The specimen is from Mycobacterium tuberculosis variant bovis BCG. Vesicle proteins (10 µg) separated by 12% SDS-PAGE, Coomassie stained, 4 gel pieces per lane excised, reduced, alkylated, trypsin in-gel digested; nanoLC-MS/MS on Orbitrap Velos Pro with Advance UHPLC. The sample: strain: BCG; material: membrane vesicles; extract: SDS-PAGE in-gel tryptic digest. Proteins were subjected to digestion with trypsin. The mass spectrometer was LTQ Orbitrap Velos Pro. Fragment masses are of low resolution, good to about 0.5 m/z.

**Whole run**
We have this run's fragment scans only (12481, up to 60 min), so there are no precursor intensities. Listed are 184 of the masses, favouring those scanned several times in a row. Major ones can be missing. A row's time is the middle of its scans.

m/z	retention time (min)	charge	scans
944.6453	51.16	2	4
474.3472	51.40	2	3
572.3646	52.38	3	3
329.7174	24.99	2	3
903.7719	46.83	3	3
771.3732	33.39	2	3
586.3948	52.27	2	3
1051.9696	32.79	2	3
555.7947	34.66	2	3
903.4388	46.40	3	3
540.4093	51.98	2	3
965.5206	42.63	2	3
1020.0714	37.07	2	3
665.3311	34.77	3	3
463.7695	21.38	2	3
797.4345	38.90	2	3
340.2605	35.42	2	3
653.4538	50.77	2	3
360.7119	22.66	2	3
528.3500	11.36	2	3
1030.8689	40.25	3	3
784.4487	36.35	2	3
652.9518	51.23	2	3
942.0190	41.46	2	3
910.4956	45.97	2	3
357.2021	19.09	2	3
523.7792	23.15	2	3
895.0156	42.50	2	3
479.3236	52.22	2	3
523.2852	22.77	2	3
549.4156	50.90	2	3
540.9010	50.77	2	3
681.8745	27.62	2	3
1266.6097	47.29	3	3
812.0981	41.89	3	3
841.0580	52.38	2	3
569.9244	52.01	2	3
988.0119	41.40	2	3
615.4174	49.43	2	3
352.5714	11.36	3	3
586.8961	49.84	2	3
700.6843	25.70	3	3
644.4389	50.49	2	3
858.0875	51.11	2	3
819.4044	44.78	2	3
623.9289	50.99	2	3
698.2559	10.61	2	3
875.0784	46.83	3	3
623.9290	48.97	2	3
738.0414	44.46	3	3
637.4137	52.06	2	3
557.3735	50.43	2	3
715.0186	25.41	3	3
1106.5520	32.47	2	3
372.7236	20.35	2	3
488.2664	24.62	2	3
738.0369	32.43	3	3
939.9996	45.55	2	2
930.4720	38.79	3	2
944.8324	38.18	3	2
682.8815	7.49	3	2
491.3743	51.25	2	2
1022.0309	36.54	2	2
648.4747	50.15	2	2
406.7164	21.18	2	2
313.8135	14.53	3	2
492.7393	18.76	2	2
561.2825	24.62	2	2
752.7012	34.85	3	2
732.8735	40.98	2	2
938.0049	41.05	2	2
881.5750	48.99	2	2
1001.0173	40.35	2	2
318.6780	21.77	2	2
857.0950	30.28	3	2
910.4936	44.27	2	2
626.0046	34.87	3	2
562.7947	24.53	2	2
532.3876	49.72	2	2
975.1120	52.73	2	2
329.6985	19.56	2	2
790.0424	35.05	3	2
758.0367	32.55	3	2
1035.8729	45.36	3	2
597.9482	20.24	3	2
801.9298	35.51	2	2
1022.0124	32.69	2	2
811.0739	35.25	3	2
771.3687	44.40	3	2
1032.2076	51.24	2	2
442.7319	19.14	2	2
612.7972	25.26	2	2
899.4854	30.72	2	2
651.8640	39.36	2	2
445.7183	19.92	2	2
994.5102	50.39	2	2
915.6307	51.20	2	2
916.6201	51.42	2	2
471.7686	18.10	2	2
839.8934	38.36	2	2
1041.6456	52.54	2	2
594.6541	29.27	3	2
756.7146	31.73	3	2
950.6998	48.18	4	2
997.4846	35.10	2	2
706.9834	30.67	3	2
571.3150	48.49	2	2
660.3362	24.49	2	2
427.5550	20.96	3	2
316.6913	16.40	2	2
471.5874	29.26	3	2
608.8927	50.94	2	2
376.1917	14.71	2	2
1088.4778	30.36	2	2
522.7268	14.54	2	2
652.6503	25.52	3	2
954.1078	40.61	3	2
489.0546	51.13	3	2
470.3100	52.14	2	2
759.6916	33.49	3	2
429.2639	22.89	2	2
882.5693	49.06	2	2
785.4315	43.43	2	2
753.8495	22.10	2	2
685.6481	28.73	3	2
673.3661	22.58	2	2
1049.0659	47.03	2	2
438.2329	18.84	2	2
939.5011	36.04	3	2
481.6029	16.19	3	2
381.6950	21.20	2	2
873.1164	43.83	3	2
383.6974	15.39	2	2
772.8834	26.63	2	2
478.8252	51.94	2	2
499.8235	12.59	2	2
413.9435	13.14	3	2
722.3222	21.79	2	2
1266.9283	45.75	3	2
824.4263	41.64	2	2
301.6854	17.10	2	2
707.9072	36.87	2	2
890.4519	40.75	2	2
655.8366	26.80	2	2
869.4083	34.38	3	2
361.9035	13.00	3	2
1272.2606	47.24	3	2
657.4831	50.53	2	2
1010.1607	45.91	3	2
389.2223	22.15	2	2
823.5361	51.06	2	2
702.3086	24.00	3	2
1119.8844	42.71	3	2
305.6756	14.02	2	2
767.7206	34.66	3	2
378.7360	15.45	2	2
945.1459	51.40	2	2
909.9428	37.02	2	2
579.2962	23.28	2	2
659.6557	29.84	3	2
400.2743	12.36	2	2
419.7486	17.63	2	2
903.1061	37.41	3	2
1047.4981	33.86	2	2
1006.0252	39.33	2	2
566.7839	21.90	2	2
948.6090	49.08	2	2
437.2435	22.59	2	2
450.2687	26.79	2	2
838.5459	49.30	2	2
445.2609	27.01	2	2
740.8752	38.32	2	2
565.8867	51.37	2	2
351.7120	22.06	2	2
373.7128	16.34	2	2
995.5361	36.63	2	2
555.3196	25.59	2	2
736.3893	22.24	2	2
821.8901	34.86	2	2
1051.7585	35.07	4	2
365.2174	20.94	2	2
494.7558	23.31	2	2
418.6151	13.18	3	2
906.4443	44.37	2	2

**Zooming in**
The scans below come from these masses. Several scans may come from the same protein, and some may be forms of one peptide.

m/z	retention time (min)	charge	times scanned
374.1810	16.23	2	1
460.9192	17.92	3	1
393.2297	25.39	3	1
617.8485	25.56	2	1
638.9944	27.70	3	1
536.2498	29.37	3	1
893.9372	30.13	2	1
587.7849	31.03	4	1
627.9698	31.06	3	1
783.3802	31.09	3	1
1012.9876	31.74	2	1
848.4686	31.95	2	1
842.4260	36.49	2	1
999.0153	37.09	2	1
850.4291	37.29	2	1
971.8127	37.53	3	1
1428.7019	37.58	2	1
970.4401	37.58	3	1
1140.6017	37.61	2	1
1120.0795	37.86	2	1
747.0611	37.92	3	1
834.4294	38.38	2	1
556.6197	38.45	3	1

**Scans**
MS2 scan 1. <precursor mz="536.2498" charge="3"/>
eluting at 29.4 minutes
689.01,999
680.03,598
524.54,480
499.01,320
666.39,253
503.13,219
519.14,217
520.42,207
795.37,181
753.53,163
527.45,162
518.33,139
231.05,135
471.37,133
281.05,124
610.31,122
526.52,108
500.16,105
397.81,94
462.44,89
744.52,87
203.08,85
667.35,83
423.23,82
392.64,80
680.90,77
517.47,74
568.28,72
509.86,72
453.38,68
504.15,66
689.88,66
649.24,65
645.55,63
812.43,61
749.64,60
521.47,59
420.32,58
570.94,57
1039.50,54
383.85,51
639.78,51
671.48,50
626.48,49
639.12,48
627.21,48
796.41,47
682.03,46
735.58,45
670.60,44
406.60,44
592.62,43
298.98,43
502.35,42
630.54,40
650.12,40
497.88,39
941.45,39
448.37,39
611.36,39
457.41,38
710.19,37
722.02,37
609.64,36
What it could be:
  TEVHTPFEQDFEK 99%
Interpreted peaks: 203.08 a2, 231.05 b2, 397.81 b7-H2O^2, 423.23 y3, 462.44 b8-H2O^2, 471.37 b8^2, 520.42 y8^2, 526.52 b9-H2O^2, 568.28 b5, 570.94 y9^2, 666.39 y5 or b11^2, 680.03 y11-H2O^2, 689.01 y11^2, 744.52 y12-H2O^2, 753.53 y12^2, 795.37 y6, 796.41 y6+i, 812.43 b7, 941.45 b8, 1039.50 y8

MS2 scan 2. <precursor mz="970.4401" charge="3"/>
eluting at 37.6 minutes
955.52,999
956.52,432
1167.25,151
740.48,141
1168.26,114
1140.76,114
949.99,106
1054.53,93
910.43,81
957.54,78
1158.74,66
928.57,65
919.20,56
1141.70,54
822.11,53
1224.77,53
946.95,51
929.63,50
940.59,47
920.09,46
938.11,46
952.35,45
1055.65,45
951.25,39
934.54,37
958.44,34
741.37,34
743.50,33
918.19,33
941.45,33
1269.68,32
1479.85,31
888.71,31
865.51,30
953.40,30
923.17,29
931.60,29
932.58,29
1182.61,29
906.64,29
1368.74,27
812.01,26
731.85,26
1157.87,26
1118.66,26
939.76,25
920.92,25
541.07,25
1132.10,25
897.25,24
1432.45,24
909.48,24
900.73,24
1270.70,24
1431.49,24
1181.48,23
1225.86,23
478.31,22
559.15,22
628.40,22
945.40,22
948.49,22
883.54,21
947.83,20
What it could be:
  GSSTEDPGPDLASYPLSQVPDDAAVLVR plus an iron(III) ion in place of three protons (+52.911 Da), site not determined 90%
Interpreted peaks: 559.15 b6-H2O, 628.40 y6, 740.48 y14^2, 743.50 y7, 822.11 y15^2, 865.51 y16^2, 955.52 y9, 956.52 y9+i, 1054.53 y10, 1055.65 y10+i, 1118.66 y21^2, 1167.25 y22^2, 1182.61 y11, 1224.77 y23^2, 1269.68 y12, 1270.70 y12+i, 1479.85 y14

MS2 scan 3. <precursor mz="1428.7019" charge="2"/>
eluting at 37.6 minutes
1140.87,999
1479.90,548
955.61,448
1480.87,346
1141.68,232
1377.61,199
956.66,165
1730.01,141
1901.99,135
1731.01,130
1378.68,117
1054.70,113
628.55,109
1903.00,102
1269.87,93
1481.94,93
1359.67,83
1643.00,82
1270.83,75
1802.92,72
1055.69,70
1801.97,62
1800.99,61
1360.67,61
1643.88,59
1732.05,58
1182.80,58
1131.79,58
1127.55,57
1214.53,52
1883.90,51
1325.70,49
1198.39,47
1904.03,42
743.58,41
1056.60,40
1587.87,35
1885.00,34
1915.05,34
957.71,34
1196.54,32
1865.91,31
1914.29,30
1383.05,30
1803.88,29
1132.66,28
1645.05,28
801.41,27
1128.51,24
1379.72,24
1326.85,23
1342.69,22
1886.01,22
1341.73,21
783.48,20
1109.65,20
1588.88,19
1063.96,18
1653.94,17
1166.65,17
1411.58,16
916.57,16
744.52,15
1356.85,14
Against scan 2, this peptide measures about 52.91 Da lighter. Shared peaks include that scan's y6, y7, y9, y10, y11, y12 and y14. Shifted by that mass, divided by the ion's charge: scan 2's y22^2 to 1140.87, y23^2 to 1198.39.
What it could be:
  GSSTEDPGPDLASYPLSQVPDDAAVLVR 99%
Interpreted peaks: 628.55 y6, 743.58 y7, 744.52 y7+i, 955.61 y9, 956.66 y9+i, 1054.70 y10, 1055.69 y10+i, 1109.65 b12-H2O, 1127.55 b12, 1128.51 b12+i, 1131.79 y22-H2O^2, 1140.87 y22^2, 1182.80 y11, 1196.54 b13-H2O, 1198.39 y23^2, 1214.53 b13, 1269.87 y12, 1270.83 y12+i, 1359.67 b14-H2O, 1377.61 b14, 1378.68 b14+i, 1383.05 y13, 1479.90 y14, 1480.87 y14+i, 1587.87 b16, 1588.88 b16+i, 1643.00 y15, 1643.88 y15+i, 1730.01 y16, 1731.01 y16+i, 1800.99 y17, 1801.97 y17+i, 1802.92 b18, 1803.88 b18+i, 1883.90 b19-H2O, 1901.99 b19, 1903.00 b19+i

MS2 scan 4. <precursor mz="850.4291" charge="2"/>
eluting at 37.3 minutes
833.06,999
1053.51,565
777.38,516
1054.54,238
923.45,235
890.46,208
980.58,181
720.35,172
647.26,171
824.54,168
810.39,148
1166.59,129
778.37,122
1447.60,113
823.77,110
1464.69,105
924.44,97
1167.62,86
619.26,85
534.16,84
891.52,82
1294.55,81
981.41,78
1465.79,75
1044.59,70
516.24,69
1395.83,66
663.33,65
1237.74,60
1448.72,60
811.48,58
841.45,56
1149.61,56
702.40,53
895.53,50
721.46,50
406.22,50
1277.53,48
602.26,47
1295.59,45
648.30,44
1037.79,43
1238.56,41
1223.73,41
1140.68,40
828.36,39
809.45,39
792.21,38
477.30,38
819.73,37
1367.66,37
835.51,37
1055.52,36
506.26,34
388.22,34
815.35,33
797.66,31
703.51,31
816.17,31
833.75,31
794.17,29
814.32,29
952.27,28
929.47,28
What it could be:
  M(+31.99)GIEAIYLGGWATSAK 80%
Interpreted peaks: 388.22 y4-H2O, 406.22 y4, 477.30 y5, 506.26 a5, 516.24 b5-H2O, 534.16 b5, 619.26 a6, 647.26 b6, 648.30 b6+i, 663.33 y6, 702.40 y7-H2O, 703.51 y7-H2O+i, 720.35 y7, 721.46 y7+i, 777.38 y8, 778.37 y8+i, 810.39 b7, 811.48 b7+i, 841.45 prec-H2O^2, 890.46 y9, 891.52 y9+i, 895.53 a8, 923.45 b8, 924.44 b8+i, 980.58 b9, 981.41 b9+i, 1053.51 y10, 1054.54 y10+i, 1149.61 y11-NH3, 1166.59 y11, 1167.62 y11+i, 1237.74 y12, 1238.56 y12+i, 1294.55 b12, 1295.59 b12+i, 1367.66 a13, 1464.69 b14-H2O, 1465.79 b14-H2O+i

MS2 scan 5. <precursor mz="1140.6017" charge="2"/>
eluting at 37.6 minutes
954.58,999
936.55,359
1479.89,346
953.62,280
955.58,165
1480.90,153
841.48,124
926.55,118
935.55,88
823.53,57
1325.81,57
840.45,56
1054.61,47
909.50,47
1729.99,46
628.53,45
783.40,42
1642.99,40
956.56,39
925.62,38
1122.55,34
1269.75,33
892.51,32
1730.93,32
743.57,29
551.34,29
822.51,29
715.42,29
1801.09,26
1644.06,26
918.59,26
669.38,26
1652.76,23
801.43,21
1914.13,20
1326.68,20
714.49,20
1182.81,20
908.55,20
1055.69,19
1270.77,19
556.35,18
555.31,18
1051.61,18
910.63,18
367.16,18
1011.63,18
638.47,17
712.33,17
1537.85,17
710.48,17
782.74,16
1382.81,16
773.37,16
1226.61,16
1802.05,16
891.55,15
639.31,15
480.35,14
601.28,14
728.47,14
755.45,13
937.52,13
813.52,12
Against scan 3, this peptide measures about 576.20 Da lighter. The peaks in common include that scan's y9, y10, y11, y12, y14, y15, y16 and y17. Shifted by that mass: scan 3's b12 to 551.34 (b6 here), b14 to 801.43 (b8 here), b16 to 1011.63 (b10 here), b19 to 1325.81 (b13 here).
What it could be:
  PGPDLASYPLSQVPDDAAVLVR 99%
Interpreted peaks: 480.35 b5, 551.34 b6, 628.53 y6, 743.57 y7, 783.40 b8-H2O, 801.43 b8, 840.45 y8-H2O, 841.48 y8-NH3, 955.58 y9, 956.56 y9+i, 1011.63 b10, 1054.61 y10, 1055.69 y10+i, 1182.81 y11, 1269.75 y12, 1270.77 y12+i, 1325.81 b13, 1326.68 b13+i, 1479.89 y14, 1480.90 y14+i, 1537.85 b15, 1642.99 y15, 1644.06 y15+i, 1652.76 b16, 1729.99 y16, 1730.93 y16+i, 1801.09 y17, 1802.05 y17+i, 1914.13 y18

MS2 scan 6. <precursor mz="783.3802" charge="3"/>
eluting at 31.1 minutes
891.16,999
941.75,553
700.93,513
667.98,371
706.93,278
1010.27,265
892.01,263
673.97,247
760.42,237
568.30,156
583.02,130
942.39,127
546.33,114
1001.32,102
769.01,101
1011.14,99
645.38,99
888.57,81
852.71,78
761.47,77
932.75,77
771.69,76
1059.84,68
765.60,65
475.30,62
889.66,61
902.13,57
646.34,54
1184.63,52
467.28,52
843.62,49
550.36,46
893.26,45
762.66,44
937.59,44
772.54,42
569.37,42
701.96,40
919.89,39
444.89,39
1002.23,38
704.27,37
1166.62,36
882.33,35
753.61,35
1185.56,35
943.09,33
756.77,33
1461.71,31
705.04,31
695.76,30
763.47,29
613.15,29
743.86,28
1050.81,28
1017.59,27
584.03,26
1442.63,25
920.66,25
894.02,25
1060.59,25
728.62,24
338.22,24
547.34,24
Relative to scan 1, this peptide measures about 741.39 Da heavier. Shared peaks include scan 1's b5. Shifted by that mass, divided by the ion's charge: that scan's y8^2 to 891.16 (y15^2 here), y9^2 to 941.75 (y16^2 here).
What it could be:
  TEVHTPFEQDFEKDVAATQR 99%
Interpreted peaks: 444.89 y8^2, 467.28 b4, 475.30 y4, 546.33 y5, 547.34 y5+i, 550.36 b5-H2O, 568.30 b5, 569.37 b5+i, 583.02 y10^2, 645.38 y6, 646.34 y6+i, 673.97 y17^3, 700.93 y18-H2O^3, 706.93 y18^3, 760.42 y7, 761.47 y7+i, 769.01 y13^2, 888.57 y8, 891.16 y15^2, 902.13 b15^2, 937.59 b16^2, 941.75 y16^2, 1001.32 y17-H2O^2 or y17-NH3^2, 1010.27 y17^2, 1017.59 y9, 1184.63 b10, 1185.56 b10+i, 1442.63 b12-H2O

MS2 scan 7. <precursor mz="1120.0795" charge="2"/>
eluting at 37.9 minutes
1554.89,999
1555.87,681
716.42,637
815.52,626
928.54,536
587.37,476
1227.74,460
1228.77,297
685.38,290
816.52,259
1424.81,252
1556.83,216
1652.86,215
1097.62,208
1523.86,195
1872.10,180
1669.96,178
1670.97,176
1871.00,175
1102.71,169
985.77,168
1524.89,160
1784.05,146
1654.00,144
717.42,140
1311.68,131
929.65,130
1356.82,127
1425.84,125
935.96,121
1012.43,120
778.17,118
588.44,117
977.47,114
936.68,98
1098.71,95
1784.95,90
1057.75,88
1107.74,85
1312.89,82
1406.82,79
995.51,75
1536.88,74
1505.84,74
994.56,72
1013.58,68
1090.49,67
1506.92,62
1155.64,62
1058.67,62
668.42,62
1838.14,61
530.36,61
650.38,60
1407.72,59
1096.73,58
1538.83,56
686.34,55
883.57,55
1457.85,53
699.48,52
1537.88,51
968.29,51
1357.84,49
What it could be:
  VGIVSNDPTELGEIVEGQLNR 99%
Interpreted peaks: 530.36 y4, 587.37 y5, 588.44 y5+i, 668.42 b7-NH3, 685.38 b7, 686.34 b7+i, 699.48 y6-NH3, 716.42 y6, 717.42 y6+i, 778.17 y14^2, 815.52 y7, 816.52 y7+i, 883.57 b9, 928.54 y8, 929.65 y8+i, 935.96 y17^2, 985.77 y18^2, 994.56 b10-H2O, 995.51 b10-NH3, 1012.43 b10, 1013.58 b10+i, 1057.75 y9, 1058.67 y9+i, 1096.73 y10-H2O, 1097.62 y10-NH3 or a11, 1227.74 y11, 1228.77 y11+i, 1311.68 b13, 1356.82 y12, 1357.84 y12+i, 1406.82 b14-H2O, 1424.81 b14, 1425.84 b14+i, 1457.85 y13, 1505.84 b15-H2O, 1523.86 b15, 1524.89 b15+i, 1536.88 y14-H2O, 1554.89 y14, 1555.87 y14+i, 1652.86 b16, 1654.00 b16+i, 1669.96 y15, 1670.97 y15+i, 1784.05 y16, 1784.95 y16+i, 1838.14 b18, 1871.00 y17, 1872.10 y17+i

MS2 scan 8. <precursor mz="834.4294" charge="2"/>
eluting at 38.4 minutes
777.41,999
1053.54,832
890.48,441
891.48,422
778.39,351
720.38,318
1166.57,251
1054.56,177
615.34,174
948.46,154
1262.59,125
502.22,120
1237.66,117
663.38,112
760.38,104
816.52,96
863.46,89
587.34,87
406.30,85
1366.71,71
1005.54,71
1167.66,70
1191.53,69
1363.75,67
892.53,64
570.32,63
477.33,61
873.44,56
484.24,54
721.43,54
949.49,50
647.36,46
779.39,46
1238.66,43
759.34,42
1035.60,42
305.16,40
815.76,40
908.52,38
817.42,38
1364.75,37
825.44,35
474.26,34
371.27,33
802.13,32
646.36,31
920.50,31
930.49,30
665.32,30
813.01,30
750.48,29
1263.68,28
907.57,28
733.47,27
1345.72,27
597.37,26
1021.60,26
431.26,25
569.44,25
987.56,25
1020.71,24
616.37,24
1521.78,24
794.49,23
What it could be:
  MGIEAIYLGGWATSAK 99%
Interpreted peaks: 305.16 y3, 406.30 y4, 431.26 b4, 474.26 a5, 477.33 y5, 484.24 b5-H2O, 502.22 b5, 587.34 a6, 597.37 b6-H2O, 615.34 b6, 616.37 b6+i, 646.36 y6-NH3, 663.38 y6, 720.38 y7, 721.43 y7+i, 750.48 a7, 759.34 y8-H2O, 760.38 b7-H2O or y8-NH3, 777.41 y8, 825.44 prec-H2O^2, 863.46 a8, 890.48 y9, 920.50 a9, 930.49 b9-H2O, 948.46 b9, 949.49 b9+i, 987.56 b10-H2O, 1005.54 b10, 1035.60 y10-H2O, 1053.54 y10, 1054.56 y10+i, 1166.57 y11, 1167.66 y11+i, 1191.53 b11, 1237.66 y12, 1238.66 y12+i, 1262.59 b12, 1263.68 b12+i, 1345.72 b13-H2O, 1363.75 b13, 1364.75 b13+i, 1366.71 y13, 1521.78 b15

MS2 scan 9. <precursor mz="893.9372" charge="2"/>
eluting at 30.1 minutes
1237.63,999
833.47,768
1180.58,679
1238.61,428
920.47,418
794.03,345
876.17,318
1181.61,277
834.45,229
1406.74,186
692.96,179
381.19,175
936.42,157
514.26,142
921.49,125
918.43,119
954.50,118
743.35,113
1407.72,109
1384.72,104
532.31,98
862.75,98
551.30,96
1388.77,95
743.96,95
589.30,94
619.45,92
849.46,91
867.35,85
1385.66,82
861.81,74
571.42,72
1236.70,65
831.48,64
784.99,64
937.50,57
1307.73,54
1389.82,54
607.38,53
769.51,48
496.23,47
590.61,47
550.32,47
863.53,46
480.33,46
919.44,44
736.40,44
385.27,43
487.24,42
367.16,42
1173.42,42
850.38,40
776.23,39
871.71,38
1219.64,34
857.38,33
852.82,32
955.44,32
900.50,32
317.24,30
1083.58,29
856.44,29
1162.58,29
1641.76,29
What it could be:
  SITTFGPYSPGQAVSM(+15.99)K 99%
Interpreted peaks: 381.19 y3, 385.27 b4-H2O, 480.33 y4, 532.31 b5-H2O, 550.32 b5, 551.30 y5, 589.30 b6-H2O, 607.38 b6, 619.45 y12^2, 692.96 y13^2, 736.40 y7, 743.35 y14^2, 784.99 y15-H2O^2, 794.03 y15^2, 833.47 y8, 834.45 y8+i, 849.46 b8-H2O, 850.38 b8-H2O+i, 867.35 b8, 920.47 y9, 921.49 y9+i, 936.42 b9-H2O, 954.50 b9, 955.44 b9+i, 1083.58 y10, 1162.58 y11-H2O, 1180.58 y11, 1181.61 y11+i, 1236.70 b12, 1237.63 y12, 1238.61 y12+i, 1307.73 b13, 1384.72 y13, 1385.66 y13+i, 1388.77 b14-H2O, 1406.74 b14, 1407.72 b14+i

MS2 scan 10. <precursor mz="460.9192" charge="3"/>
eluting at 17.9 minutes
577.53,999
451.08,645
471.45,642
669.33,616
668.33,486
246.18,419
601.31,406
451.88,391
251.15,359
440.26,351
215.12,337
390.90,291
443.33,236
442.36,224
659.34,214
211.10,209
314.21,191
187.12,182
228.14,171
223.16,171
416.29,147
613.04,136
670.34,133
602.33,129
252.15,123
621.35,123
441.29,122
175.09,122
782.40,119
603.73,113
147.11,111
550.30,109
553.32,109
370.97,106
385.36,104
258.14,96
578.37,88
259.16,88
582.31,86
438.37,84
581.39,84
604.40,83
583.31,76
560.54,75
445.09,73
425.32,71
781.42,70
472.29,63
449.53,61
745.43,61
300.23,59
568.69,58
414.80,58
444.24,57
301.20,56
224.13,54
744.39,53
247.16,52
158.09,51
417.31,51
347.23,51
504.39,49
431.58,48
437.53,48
What it could be:
  ARPDIARPGAGGSR 99%
Interpreted peaks: 158.09 y1-NH3, 175.09 y1, 211.10 b2-NH3, 228.14 b2, 385.36 y12^3, 390.90 b7^2, 414.80 y9^2, 440.26 b4, 441.29 b4+i, 471.45 y10^2, 504.39 y6, 553.32 b5, 560.54 b12^2, 577.53 y12^2, 601.31 y7, 602.33 y7+i, 603.73 b13^2

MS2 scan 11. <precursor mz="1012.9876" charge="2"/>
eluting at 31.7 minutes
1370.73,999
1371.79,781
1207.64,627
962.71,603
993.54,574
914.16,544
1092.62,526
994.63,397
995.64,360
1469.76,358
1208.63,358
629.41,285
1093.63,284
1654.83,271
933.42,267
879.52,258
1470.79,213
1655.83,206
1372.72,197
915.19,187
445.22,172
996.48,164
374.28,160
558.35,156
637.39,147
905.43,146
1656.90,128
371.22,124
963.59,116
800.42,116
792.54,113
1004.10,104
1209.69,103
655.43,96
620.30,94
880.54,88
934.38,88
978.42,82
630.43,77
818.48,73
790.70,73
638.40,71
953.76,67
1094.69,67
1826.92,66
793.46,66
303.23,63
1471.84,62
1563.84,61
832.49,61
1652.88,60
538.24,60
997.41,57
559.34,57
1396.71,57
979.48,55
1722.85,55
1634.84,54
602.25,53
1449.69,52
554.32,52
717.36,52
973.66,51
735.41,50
What it could be:
  TPGN(+0.98)GQVYDVNSYALAAAGR 95%
Interpreted peaks: 303.23 y3, 371.22 b4, 374.28 y4, 445.22 y5, 538.24 b6-H2O, 558.35 y6, 559.34 y6+i, 629.41 y7, 630.43 y7+i, 637.39 b7-H2O, 655.43 b7, 735.41 y14^2, 792.54 y8, 793.46 y8+i, 800.42 b8-H2O, 818.48 b8, 879.52 y9, 880.54 y9+i, 905.43 a9, 914.16 y18^2, 933.42 b9, 934.38 b9+i, 962.71 y19^2, 993.54 y10, 994.63 y10+i, 1004.10 prec-H2O^2, 1092.62 y11, 1093.63 y11+i, 1207.64 y12, 1208.63 y12+i, 1370.73 y13, 1371.79 y13+i, 1396.71 b13, 1449.69 b14-H2O, 1469.76 y14, 1470.79 y14+i, 1563.84 b15-NH3, 1634.84 b16-NH3, 1654.83 y16, 1655.83 y16+i, 1722.85 b17, 1826.92 y18

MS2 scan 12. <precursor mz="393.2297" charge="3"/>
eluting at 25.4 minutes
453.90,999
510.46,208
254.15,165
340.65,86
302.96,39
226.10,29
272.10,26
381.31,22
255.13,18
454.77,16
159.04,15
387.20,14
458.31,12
What it could be:
  GTIPVDHIVAR 90%
Interpreted peaks: 159.04 b2, 254.15 b3-H2O, 272.10 b3, 302.96 y8^3, 340.65 y9^3, 453.90 y8^2, 510.46 y9^2

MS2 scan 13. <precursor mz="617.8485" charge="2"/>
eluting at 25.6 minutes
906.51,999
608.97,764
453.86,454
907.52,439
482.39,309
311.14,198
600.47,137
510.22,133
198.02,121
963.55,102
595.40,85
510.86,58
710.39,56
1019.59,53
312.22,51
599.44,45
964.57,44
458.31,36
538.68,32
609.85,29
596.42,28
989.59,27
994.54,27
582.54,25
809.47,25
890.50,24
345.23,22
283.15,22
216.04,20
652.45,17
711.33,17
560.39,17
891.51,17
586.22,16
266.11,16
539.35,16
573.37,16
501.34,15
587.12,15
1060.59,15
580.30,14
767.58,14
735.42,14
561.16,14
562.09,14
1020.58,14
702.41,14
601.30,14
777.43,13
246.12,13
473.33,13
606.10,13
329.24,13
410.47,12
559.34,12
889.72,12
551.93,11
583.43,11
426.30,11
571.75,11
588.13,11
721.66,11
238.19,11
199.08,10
Compared with scan 12, this peptide measures about 57.02 Da heavier. The peaks in common include scan 12's y8^2 and y9^2. Shifted by that mass: that scan's b2 to 216.04.
What it could be:
  (+57.02)-GTIPVDHIVAR 60%
Interpreted peaks: 198.02 b2-H2O, 216.04 b2, 311.14 b3-H2O, 345.23 y3, 453.86 y8^2, 458.31 y4, 510.22 y9^2, 595.40 y5, 596.42 y5+i, 608.97 prec-H2O^2, 710.39 y6, 711.33 y6+i, 809.47 y7, 890.50 b8, 891.51 b8+i, 906.51 y8, 907.52 y8+i, 989.59 b9, 1019.59 y9, 1020.58 y9+i

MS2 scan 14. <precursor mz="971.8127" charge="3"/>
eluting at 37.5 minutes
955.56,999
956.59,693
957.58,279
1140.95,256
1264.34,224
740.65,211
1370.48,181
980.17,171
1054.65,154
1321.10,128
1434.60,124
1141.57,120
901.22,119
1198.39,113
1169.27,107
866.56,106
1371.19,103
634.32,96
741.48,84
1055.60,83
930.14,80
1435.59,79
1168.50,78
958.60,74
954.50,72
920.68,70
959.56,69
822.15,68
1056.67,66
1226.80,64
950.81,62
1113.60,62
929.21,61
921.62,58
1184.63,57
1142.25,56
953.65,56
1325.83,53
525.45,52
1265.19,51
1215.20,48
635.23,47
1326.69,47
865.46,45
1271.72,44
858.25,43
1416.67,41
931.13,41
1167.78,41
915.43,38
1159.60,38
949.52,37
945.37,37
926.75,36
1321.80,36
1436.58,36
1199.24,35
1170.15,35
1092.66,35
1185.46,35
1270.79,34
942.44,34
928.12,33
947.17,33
What it could be:
  (+57.02)-GSSTEDPGPDLASYPLSQVPDDAAVLVR 25%
  GSSTE(+57.02)DPGPDLASYPLSQVPDDAAVLVR 5%
  GSSTED(+57.02)PGPDLASYPLSQVPDDAAVLVR 5%
The peaks do not settle the modification site.
Interpreted peaks for the first candidate: 634.32 b6, 635.23 b6+i, 740.65 y14^2, 822.15 y15^2, 865.46 y16^2, 866.56 b17^2, 901.22 y17^2, 955.56 y9, 956.59 y9+i, 980.17 b19^2, 1054.65 y10, 1055.60 y10+i, 1113.60 b11, 1140.95 y22^2, 1184.63 b12, 1185.46 b12+i, 1198.39 y23^2, 1264.34 b25^2, 1271.72 b13, 1321.10 b26^2, 1370.48 b27^2, 1416.67 b14-H2O, 1434.60 b14, 1435.59 b14+i

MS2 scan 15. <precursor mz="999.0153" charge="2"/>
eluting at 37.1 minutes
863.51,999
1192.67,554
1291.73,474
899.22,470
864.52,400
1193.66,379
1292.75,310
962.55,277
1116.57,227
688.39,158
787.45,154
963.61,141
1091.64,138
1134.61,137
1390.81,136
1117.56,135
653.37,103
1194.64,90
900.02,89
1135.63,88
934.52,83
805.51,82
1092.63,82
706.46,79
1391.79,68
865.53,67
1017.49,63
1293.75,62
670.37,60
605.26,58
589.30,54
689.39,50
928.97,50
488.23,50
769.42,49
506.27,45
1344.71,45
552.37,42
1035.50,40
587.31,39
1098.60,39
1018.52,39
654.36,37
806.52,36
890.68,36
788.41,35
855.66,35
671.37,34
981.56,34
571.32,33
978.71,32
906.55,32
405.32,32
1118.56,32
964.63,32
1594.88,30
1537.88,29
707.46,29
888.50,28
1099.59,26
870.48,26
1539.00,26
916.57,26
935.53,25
What it could be:
  TVSN(+0.98)GFVVTEVPITFTER 98%
Interpreted peaks: 405.32 y3, 552.37 y4, 589.30 b6-H2O, 653.37 y5, 654.36 y5+i, 688.39 b7-H2O, 706.46 b7, 707.46 b7+i, 769.42 y13^2, 787.45 b8-H2O, 805.51 b8, 806.52 b8+i, 855.66 y15^2, 863.51 y7, 864.52 y7+i, 888.50 b9-H2O, 899.22 y16^2, 906.55 b9, 962.55 y8, 963.61 y8+i, 1017.49 b10-H2O, 1035.50 b10, 1091.64 y9, 1092.63 y9+i, 1116.57 b11-H2O, 1134.61 b11, 1135.63 b11+i, 1192.67 y10, 1193.66 y10+i, 1291.73 y11, 1292.75 y11+i, 1344.71 b13, 1390.81 y12, 1391.79 y12+i, 1537.88 y13, 1539.00 y13+i, 1594.88 y14

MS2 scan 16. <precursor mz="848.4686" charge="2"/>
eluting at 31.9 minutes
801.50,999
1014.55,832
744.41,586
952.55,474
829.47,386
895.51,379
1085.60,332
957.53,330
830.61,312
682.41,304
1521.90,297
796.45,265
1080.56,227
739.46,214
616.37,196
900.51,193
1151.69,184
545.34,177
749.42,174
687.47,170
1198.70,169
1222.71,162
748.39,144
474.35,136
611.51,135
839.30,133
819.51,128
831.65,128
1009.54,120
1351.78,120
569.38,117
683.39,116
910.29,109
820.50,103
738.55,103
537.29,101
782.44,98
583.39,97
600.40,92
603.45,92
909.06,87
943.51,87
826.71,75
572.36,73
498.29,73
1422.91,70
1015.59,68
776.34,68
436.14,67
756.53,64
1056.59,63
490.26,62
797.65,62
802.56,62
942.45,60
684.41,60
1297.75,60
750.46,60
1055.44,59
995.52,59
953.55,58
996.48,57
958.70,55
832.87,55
What it could be:
  AEVVVIAGGVGGAAAEAVR 99%
Interpreted peaks: 474.35 y4, 498.29 b5, 545.34 y5, 583.39 a6, 611.51 b6, 616.37 y6, 682.41 b7, 683.39 b7+i, 687.47 y7, 739.46 b8, 744.41 y8, 748.39 y17^2, 796.45 b9, 797.65 b9+i, 801.50 y9, 802.56 y9+i, 839.30 prec-H2O^2, 895.51 b10, 900.51 y10, 952.55 b11, 953.55 b11+i, 957.53 y11, 958.70 y11+i, 1009.54 b12, 1014.55 y12, 1015.59 y12+i, 1080.56 b13, 1085.60 y13, 1151.69 b14, 1198.70 y14, 1222.71 b15, 1297.75 y15, 1351.78 b16, 1422.91 b17, 1521.90 b18

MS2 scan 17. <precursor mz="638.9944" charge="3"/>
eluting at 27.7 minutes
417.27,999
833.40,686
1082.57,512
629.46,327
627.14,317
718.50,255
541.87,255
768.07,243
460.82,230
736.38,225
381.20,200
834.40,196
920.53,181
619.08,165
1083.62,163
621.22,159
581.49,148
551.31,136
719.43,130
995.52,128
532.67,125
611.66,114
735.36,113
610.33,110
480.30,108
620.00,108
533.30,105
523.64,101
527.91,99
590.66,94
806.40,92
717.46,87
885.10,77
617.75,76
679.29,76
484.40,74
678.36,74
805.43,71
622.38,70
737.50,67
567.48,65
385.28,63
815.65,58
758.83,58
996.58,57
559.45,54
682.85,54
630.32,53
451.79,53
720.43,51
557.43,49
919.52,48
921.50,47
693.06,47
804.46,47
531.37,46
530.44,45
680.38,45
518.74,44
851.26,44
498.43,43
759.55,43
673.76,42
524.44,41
Against scan 9, this peptide measures about 128.10 Da heavier. Shared peaks include that scan's y3, y4, y5, y7, y8, y9 and y13^2. Shifted by that mass: that scan's b5 to 678.36 (b6 here), b6 to 735.36 (b7 here), b8 to 995.52 (b9 here), b9 to 1082.57 (b10 here).
What it could be:
  KSITTFGPYSPGQAVSM(+15.99)K 99%
Interpreted peaks: 381.20 y3, 460.82 y9^2, 480.30 y4, 498.43 b9^2, 531.37 b5, 541.87 b10^2, 551.31 y5, 581.49 b11-H2O^2, 590.66 b11^2 or y11^2, 619.08 b12^2 or y12^2, 678.36 b6, 679.29 y6, 682.85 b13^2, 693.06 y13^2, 717.46 b7-H2O, 718.50 b14^2, 735.36 b7, 736.38 y7, 737.50 y7+i, 768.07 b15^2, 804.46 a8, 833.40 y8, 834.40 y8+i, 920.53 y9, 921.50 y9+i, 995.52 b9, 996.58 b9+i, 1082.57 b10

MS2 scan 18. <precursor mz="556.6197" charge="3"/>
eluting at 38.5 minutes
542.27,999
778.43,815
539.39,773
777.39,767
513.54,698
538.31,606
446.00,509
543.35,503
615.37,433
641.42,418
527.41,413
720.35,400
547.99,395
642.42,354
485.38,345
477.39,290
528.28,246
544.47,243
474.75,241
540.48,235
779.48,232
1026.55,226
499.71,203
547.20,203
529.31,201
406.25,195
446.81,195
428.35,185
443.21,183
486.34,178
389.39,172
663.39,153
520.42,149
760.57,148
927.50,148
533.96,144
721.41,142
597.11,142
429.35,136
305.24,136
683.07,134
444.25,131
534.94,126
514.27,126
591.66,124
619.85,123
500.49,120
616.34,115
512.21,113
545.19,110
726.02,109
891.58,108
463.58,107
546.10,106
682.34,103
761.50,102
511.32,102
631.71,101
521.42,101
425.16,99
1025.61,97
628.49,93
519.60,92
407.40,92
The same neutral mass as scan 8, at another charge and at about the same time. Recurring here: that scan's b6, y3, y4, y5, y6, y7 and y8.
What it could be:
  MGIEAIYLGGWATSAK 99%
Interpreted peaks: 305.24 y3, 389.39 y8^2, 406.25 y4, 446.00 y9^2, 474.75 b9^2, 477.39 y5, 527.41 y10^2, 615.37 b6, 616.34 b6+i, 663.39 y6, 682.34 b13^2, 720.35 y7, 721.41 y7+i, 726.02 b14^2, 777.39 y8, 778.43 b7, 779.48 b7+i, 891.58 b8

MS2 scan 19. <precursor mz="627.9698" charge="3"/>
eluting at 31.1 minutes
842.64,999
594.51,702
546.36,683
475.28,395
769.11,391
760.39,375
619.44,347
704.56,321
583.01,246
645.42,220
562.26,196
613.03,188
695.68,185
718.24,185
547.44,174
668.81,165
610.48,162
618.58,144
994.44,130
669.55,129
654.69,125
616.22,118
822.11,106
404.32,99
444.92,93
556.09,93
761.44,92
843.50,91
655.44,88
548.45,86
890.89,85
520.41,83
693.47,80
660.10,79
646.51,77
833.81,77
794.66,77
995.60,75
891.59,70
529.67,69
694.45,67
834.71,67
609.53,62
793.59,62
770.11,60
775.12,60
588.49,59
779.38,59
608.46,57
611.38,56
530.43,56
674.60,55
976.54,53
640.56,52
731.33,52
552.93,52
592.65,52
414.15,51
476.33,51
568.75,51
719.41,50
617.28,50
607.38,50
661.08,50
Compared with scan 6, the neutral mass is about 466.23 Da lighter. The peaks in common include that scan's y5, y6, y7, y8^2, y10^2, y13^2 and y15^2. Shifted by that mass, divided by the ion's charge: scan 6's b10 to 718.24 (b6 here), b15^2 to 668.81 (b11^2 here).
What it could be:
  TPFEQDFEKDVAATQR 99%
Interpreted peaks: 404.32 y3, 444.92 y8^2, 475.28 y4 or b4, 546.36 y5, 547.44 y5+i, 583.01 y10^2, 594.51 y15^3, 610.48 b10-H2O^2, 619.44 b10^2, 640.56 y11^2, 645.42 y6, 646.51 y6+i, 668.81 b11^2, 704.56 y12^2 or b12^2, 718.24 b6, 719.41 b6+i, 760.39 y7, 761.44 y7+i, 769.11 y13^2, 842.64 y14^2, 890.89 y15^2, 994.44 b8, 995.60 b8+i

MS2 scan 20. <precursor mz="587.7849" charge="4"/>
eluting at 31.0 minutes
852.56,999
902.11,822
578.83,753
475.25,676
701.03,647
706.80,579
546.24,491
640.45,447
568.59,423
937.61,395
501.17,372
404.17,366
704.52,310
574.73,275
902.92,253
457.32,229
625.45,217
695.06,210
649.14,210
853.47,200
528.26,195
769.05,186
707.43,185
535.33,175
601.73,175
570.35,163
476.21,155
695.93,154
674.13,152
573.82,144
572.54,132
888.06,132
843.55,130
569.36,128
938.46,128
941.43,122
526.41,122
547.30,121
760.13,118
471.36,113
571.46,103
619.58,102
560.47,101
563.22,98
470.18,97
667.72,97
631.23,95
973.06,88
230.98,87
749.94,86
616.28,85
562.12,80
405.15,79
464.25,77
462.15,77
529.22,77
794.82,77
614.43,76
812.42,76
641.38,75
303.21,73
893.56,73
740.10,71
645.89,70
Same neutral mass as scan 6, at another charge and at about the same time. The peaks in common include scan 6's b15^2, b16^2, y4, y5, y13^2 and y18^3.
What it could be:
  TEVHTPFEQDFEKDVAATQR 99%
Interpreted peaks: 230.98 b2, 303.21 y2, 404.17 y3, 405.15 y3+i, 457.32 y4-H2O, 470.18 y12^3, 471.36 b8^2, 475.25 y4, 476.21 y4+i, 528.26 y5-H2O, 535.33 b9^2, 546.24 y5, 547.30 y5+i, 562.12 y14^3, 625.45 b16^3, 640.45 y11^2, 649.14 b17^3, 704.52 y12^2, 706.80 y18^3, 749.94 y19^3, 769.05 y13^2, 794.82 b13^2, 812.42 b7, 843.55 b14-H2O^2, 852.56 b14^2, 902.11 b15^2, 937.61 b16^2, 941.43 b8 or y16^2, 973.06 b17^2

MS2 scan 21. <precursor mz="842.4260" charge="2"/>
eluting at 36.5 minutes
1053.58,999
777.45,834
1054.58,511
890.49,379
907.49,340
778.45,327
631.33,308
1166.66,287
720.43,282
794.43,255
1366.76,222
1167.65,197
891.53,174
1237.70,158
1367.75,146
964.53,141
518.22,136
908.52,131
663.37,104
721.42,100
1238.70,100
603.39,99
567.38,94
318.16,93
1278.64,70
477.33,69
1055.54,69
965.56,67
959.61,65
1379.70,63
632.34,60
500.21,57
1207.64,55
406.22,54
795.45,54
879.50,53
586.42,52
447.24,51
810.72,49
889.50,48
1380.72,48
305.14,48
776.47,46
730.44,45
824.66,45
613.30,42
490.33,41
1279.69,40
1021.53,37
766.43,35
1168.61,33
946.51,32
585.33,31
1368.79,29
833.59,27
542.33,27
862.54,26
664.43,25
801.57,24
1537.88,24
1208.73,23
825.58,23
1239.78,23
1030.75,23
Compared with scan 8, the neutral mass is about 15.99 Da heavier. The peaks in common include that scan's y6, y7, y8, y9, y10, y11, y12 and y13. Shifted by that mass: scan 8's b4 to 447.24, b5 to 518.22, b6 to 631.33, b9 to 964.53, b10 to 1021.53.
What it could be:
  M(+15.99)GIEAIYLGGWATSAK 99%
Interpreted peaks: 305.14 y3, 318.16 b3, 406.22 y4, 447.24 b4, 477.33 y5, 490.33 a5, 500.21 b5-H2O, 518.22 b5, 603.39 a6, 613.30 b6-H2O, 631.33 b6, 632.34 b6+i, 663.37 y6, 664.43 y6+i, 720.43 y7, 721.42 y7+i, 766.43 a7, 776.47 b7-H2O, 777.45 y8, 778.45 y8+i, 794.43 b7, 795.45 b7+i, 833.59 prec-H2O^2, 879.50 a8, 889.50 b8-H2O, 890.49 y9, 891.53 y9+i, 907.49 b8, 908.52 b8+i, 946.51 b9-H2O, 964.53 b9, 965.56 b9+i, 1021.53 b10, 1053.58 y10, 1054.58 y10+i, 1166.66 y11, 1167.65 y11+i, 1207.64 b11, 1208.73 b11+i, 1237.70 y12, 1238.70 y12+i, 1278.64 b12, 1279.69 b12+i, 1366.76 y13, 1367.75 y13+i, 1379.70 b13, 1380.72 b13+i, 1537.88 b15

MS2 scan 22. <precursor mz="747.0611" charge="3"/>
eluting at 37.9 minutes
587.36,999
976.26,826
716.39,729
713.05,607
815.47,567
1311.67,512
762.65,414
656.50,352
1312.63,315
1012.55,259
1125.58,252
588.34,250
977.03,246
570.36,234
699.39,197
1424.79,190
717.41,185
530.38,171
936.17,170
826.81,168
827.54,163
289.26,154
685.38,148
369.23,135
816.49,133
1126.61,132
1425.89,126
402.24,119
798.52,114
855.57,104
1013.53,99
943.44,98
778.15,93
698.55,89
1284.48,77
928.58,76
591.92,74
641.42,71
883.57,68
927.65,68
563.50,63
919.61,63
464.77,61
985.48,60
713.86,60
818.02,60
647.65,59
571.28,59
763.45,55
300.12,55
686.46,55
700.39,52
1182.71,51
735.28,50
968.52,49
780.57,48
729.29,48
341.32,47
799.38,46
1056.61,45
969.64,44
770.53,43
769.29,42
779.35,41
Same neutral mass as scan 7, in a different charge state and at about the same time. Shared peaks include that scan's y4, y5, y6, y7, y8, y14^2, y17^2 and y18^2.
What it could be:
  VGIVSNDPTELGEIVEGQLNR 99%
Interpreted peaks: 289.26 y2, 341.32 a4, 369.23 b4, 402.24 y3, 464.77 y8^2, 530.38 y4, 563.50 b11^2, 570.36 b6, 571.28 b6+i, 587.36 y5, 588.34 y5+i, 591.92 b12^2, 656.50 b13^2, 685.38 b7, 686.46 b7+i, 699.39 y6-NH3, 700.39 y6-NH3+i, 713.05 b14^2, 716.39 y6, 717.41 y6+i, 729.29 y13^2, 762.65 b15^2, 778.15 y14^2, 798.52 y7-NH3, 799.38 y7-NH3+i, 815.47 y7, 816.49 y7+i, 818.02 b16-H2O^2, 855.57 b17^2, 919.61 b18^2, 928.58 y8, 936.17 y17^2, 976.26 b19^2, 985.48 y18^2, 1012.55 b10, 1013.53 b10+i, 1125.58 b11, 1126.61 b11+i, 1182.71 b12, 1311.67 b13, 1312.63 b13+i, 1424.79 b14, 1425.89 b14+i

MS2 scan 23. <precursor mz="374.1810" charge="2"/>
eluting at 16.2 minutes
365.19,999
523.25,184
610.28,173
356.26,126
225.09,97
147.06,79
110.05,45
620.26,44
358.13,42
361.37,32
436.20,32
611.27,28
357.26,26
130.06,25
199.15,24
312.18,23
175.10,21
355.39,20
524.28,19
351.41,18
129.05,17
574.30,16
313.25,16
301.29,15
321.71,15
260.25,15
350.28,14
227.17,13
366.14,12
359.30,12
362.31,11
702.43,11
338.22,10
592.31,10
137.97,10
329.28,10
What it could be:
  HSSGFGR 98%
Interpreted peaks: 175.10 y1, 225.09 b2, 312.18 b3, 365.19 prec-H2O^2, 436.20 y4, 523.25 y5, 524.28 y5+i, 610.28 y6, 611.27 y6+i

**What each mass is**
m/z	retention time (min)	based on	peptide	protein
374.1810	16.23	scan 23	HSSGFGR	ppm1
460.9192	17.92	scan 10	ARPDIARPGAGGSR	ppm1
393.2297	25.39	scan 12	GTIPVDHIVAR	icl2 (or a close relative)
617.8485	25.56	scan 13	(+57.02)-GTIPVDHIVAR (uncertain)	icl2 (or a close relative), if the peptide is right
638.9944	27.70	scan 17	KSITTFGPYSPGQAVSM(+15.99)K	icl2 (or a close relative)
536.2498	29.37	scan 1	TEVHTPFEQDFEK	icl2 (or a close relative)
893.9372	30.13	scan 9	SITTFGPYSPGQAVSM(+15.99)K	icl2 (or a close relative)
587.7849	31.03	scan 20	TEVHTPFEQDFEKDVAATQR	icl2 (or a close relative)
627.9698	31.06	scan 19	TPFEQDFEKDVAATQR	icl2 (or a close relative)
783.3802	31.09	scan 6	TEVHTPFEQDFEKDVAATQR	icl2 (or a close relative)
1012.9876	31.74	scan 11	TPGN(+0.98)GQVYDVNSYALAAAGR	moeA1
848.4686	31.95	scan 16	AEVVVIAGGVGGAAAEAVR	moeA1
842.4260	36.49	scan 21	M(+15.99)GIEAIYLGGWATSAK	icl2 (or a close relative)
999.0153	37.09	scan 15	TVSN(+0.98)GFVVTEVPITFTER	ppm1
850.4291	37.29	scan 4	M(+31.99)GIEAIYLGGWATSAK (uncertain)	icl2 (or a close relative), if the peptide is right
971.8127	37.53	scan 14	(+57.02)-GSSTEDPGPDLASYPLSQVPDDAAVLVR (only a guess)	icl2 (or a close relative), if the peptide is right
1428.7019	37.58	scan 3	GSSTEDPGPDLASYPLSQVPDDAAVLVR	icl2 (or a close relative)
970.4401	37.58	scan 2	GSSTEDPGPDLASYPLSQVPDDAAVLVR and an iron(III) ion in place of three protons (+52.911 Da), position not fixed by the fragments	icl2 (or a close relative)
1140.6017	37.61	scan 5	PGPDLASYPLSQVPDDAAVLVR	icl2 (or a close relative)
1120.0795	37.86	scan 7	VGIVSNDPTELGEIVEGQLNR	moeA1
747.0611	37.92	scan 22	VGIVSNDPTELGEIVEGQLNR	moeA1
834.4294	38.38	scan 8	MGIEAIYLGGWATSAK	icl2 (or a close relative)
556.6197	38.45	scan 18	MGIEAIYLGGWATSAK	icl2 (or a close relative)

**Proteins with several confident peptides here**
- Scans 1, 2, 3, 5, 6, 8, 9, 12, 17, 18, 19, 20 and 21: 9 peptides of Isocitrate lyase 2 (icl2, Q8VJU4). These scans cover residues 8-27, 51-61, 79-96 and 98-141 of its 766 residues. Each could also come from a close relative. Scans 4, 13 and 14 may belong here too.
- Scans 7, 11, 16 and 22: 3 peptides of Molybdopterin molybdenumtransferase 1 (moeA1, P9WJQ7). These scans cover residues 208-227 and 236-275 of its 426 residues.
- Scans 10, 15 and 23: 3 peptides of Bifunctional apolipoprotein N-acyltransferase/polyprenol monophosphomannose synthase (ppm1, O53493). These scans cover residues 579-585, 800-817 and 853-866 of its 874 residues.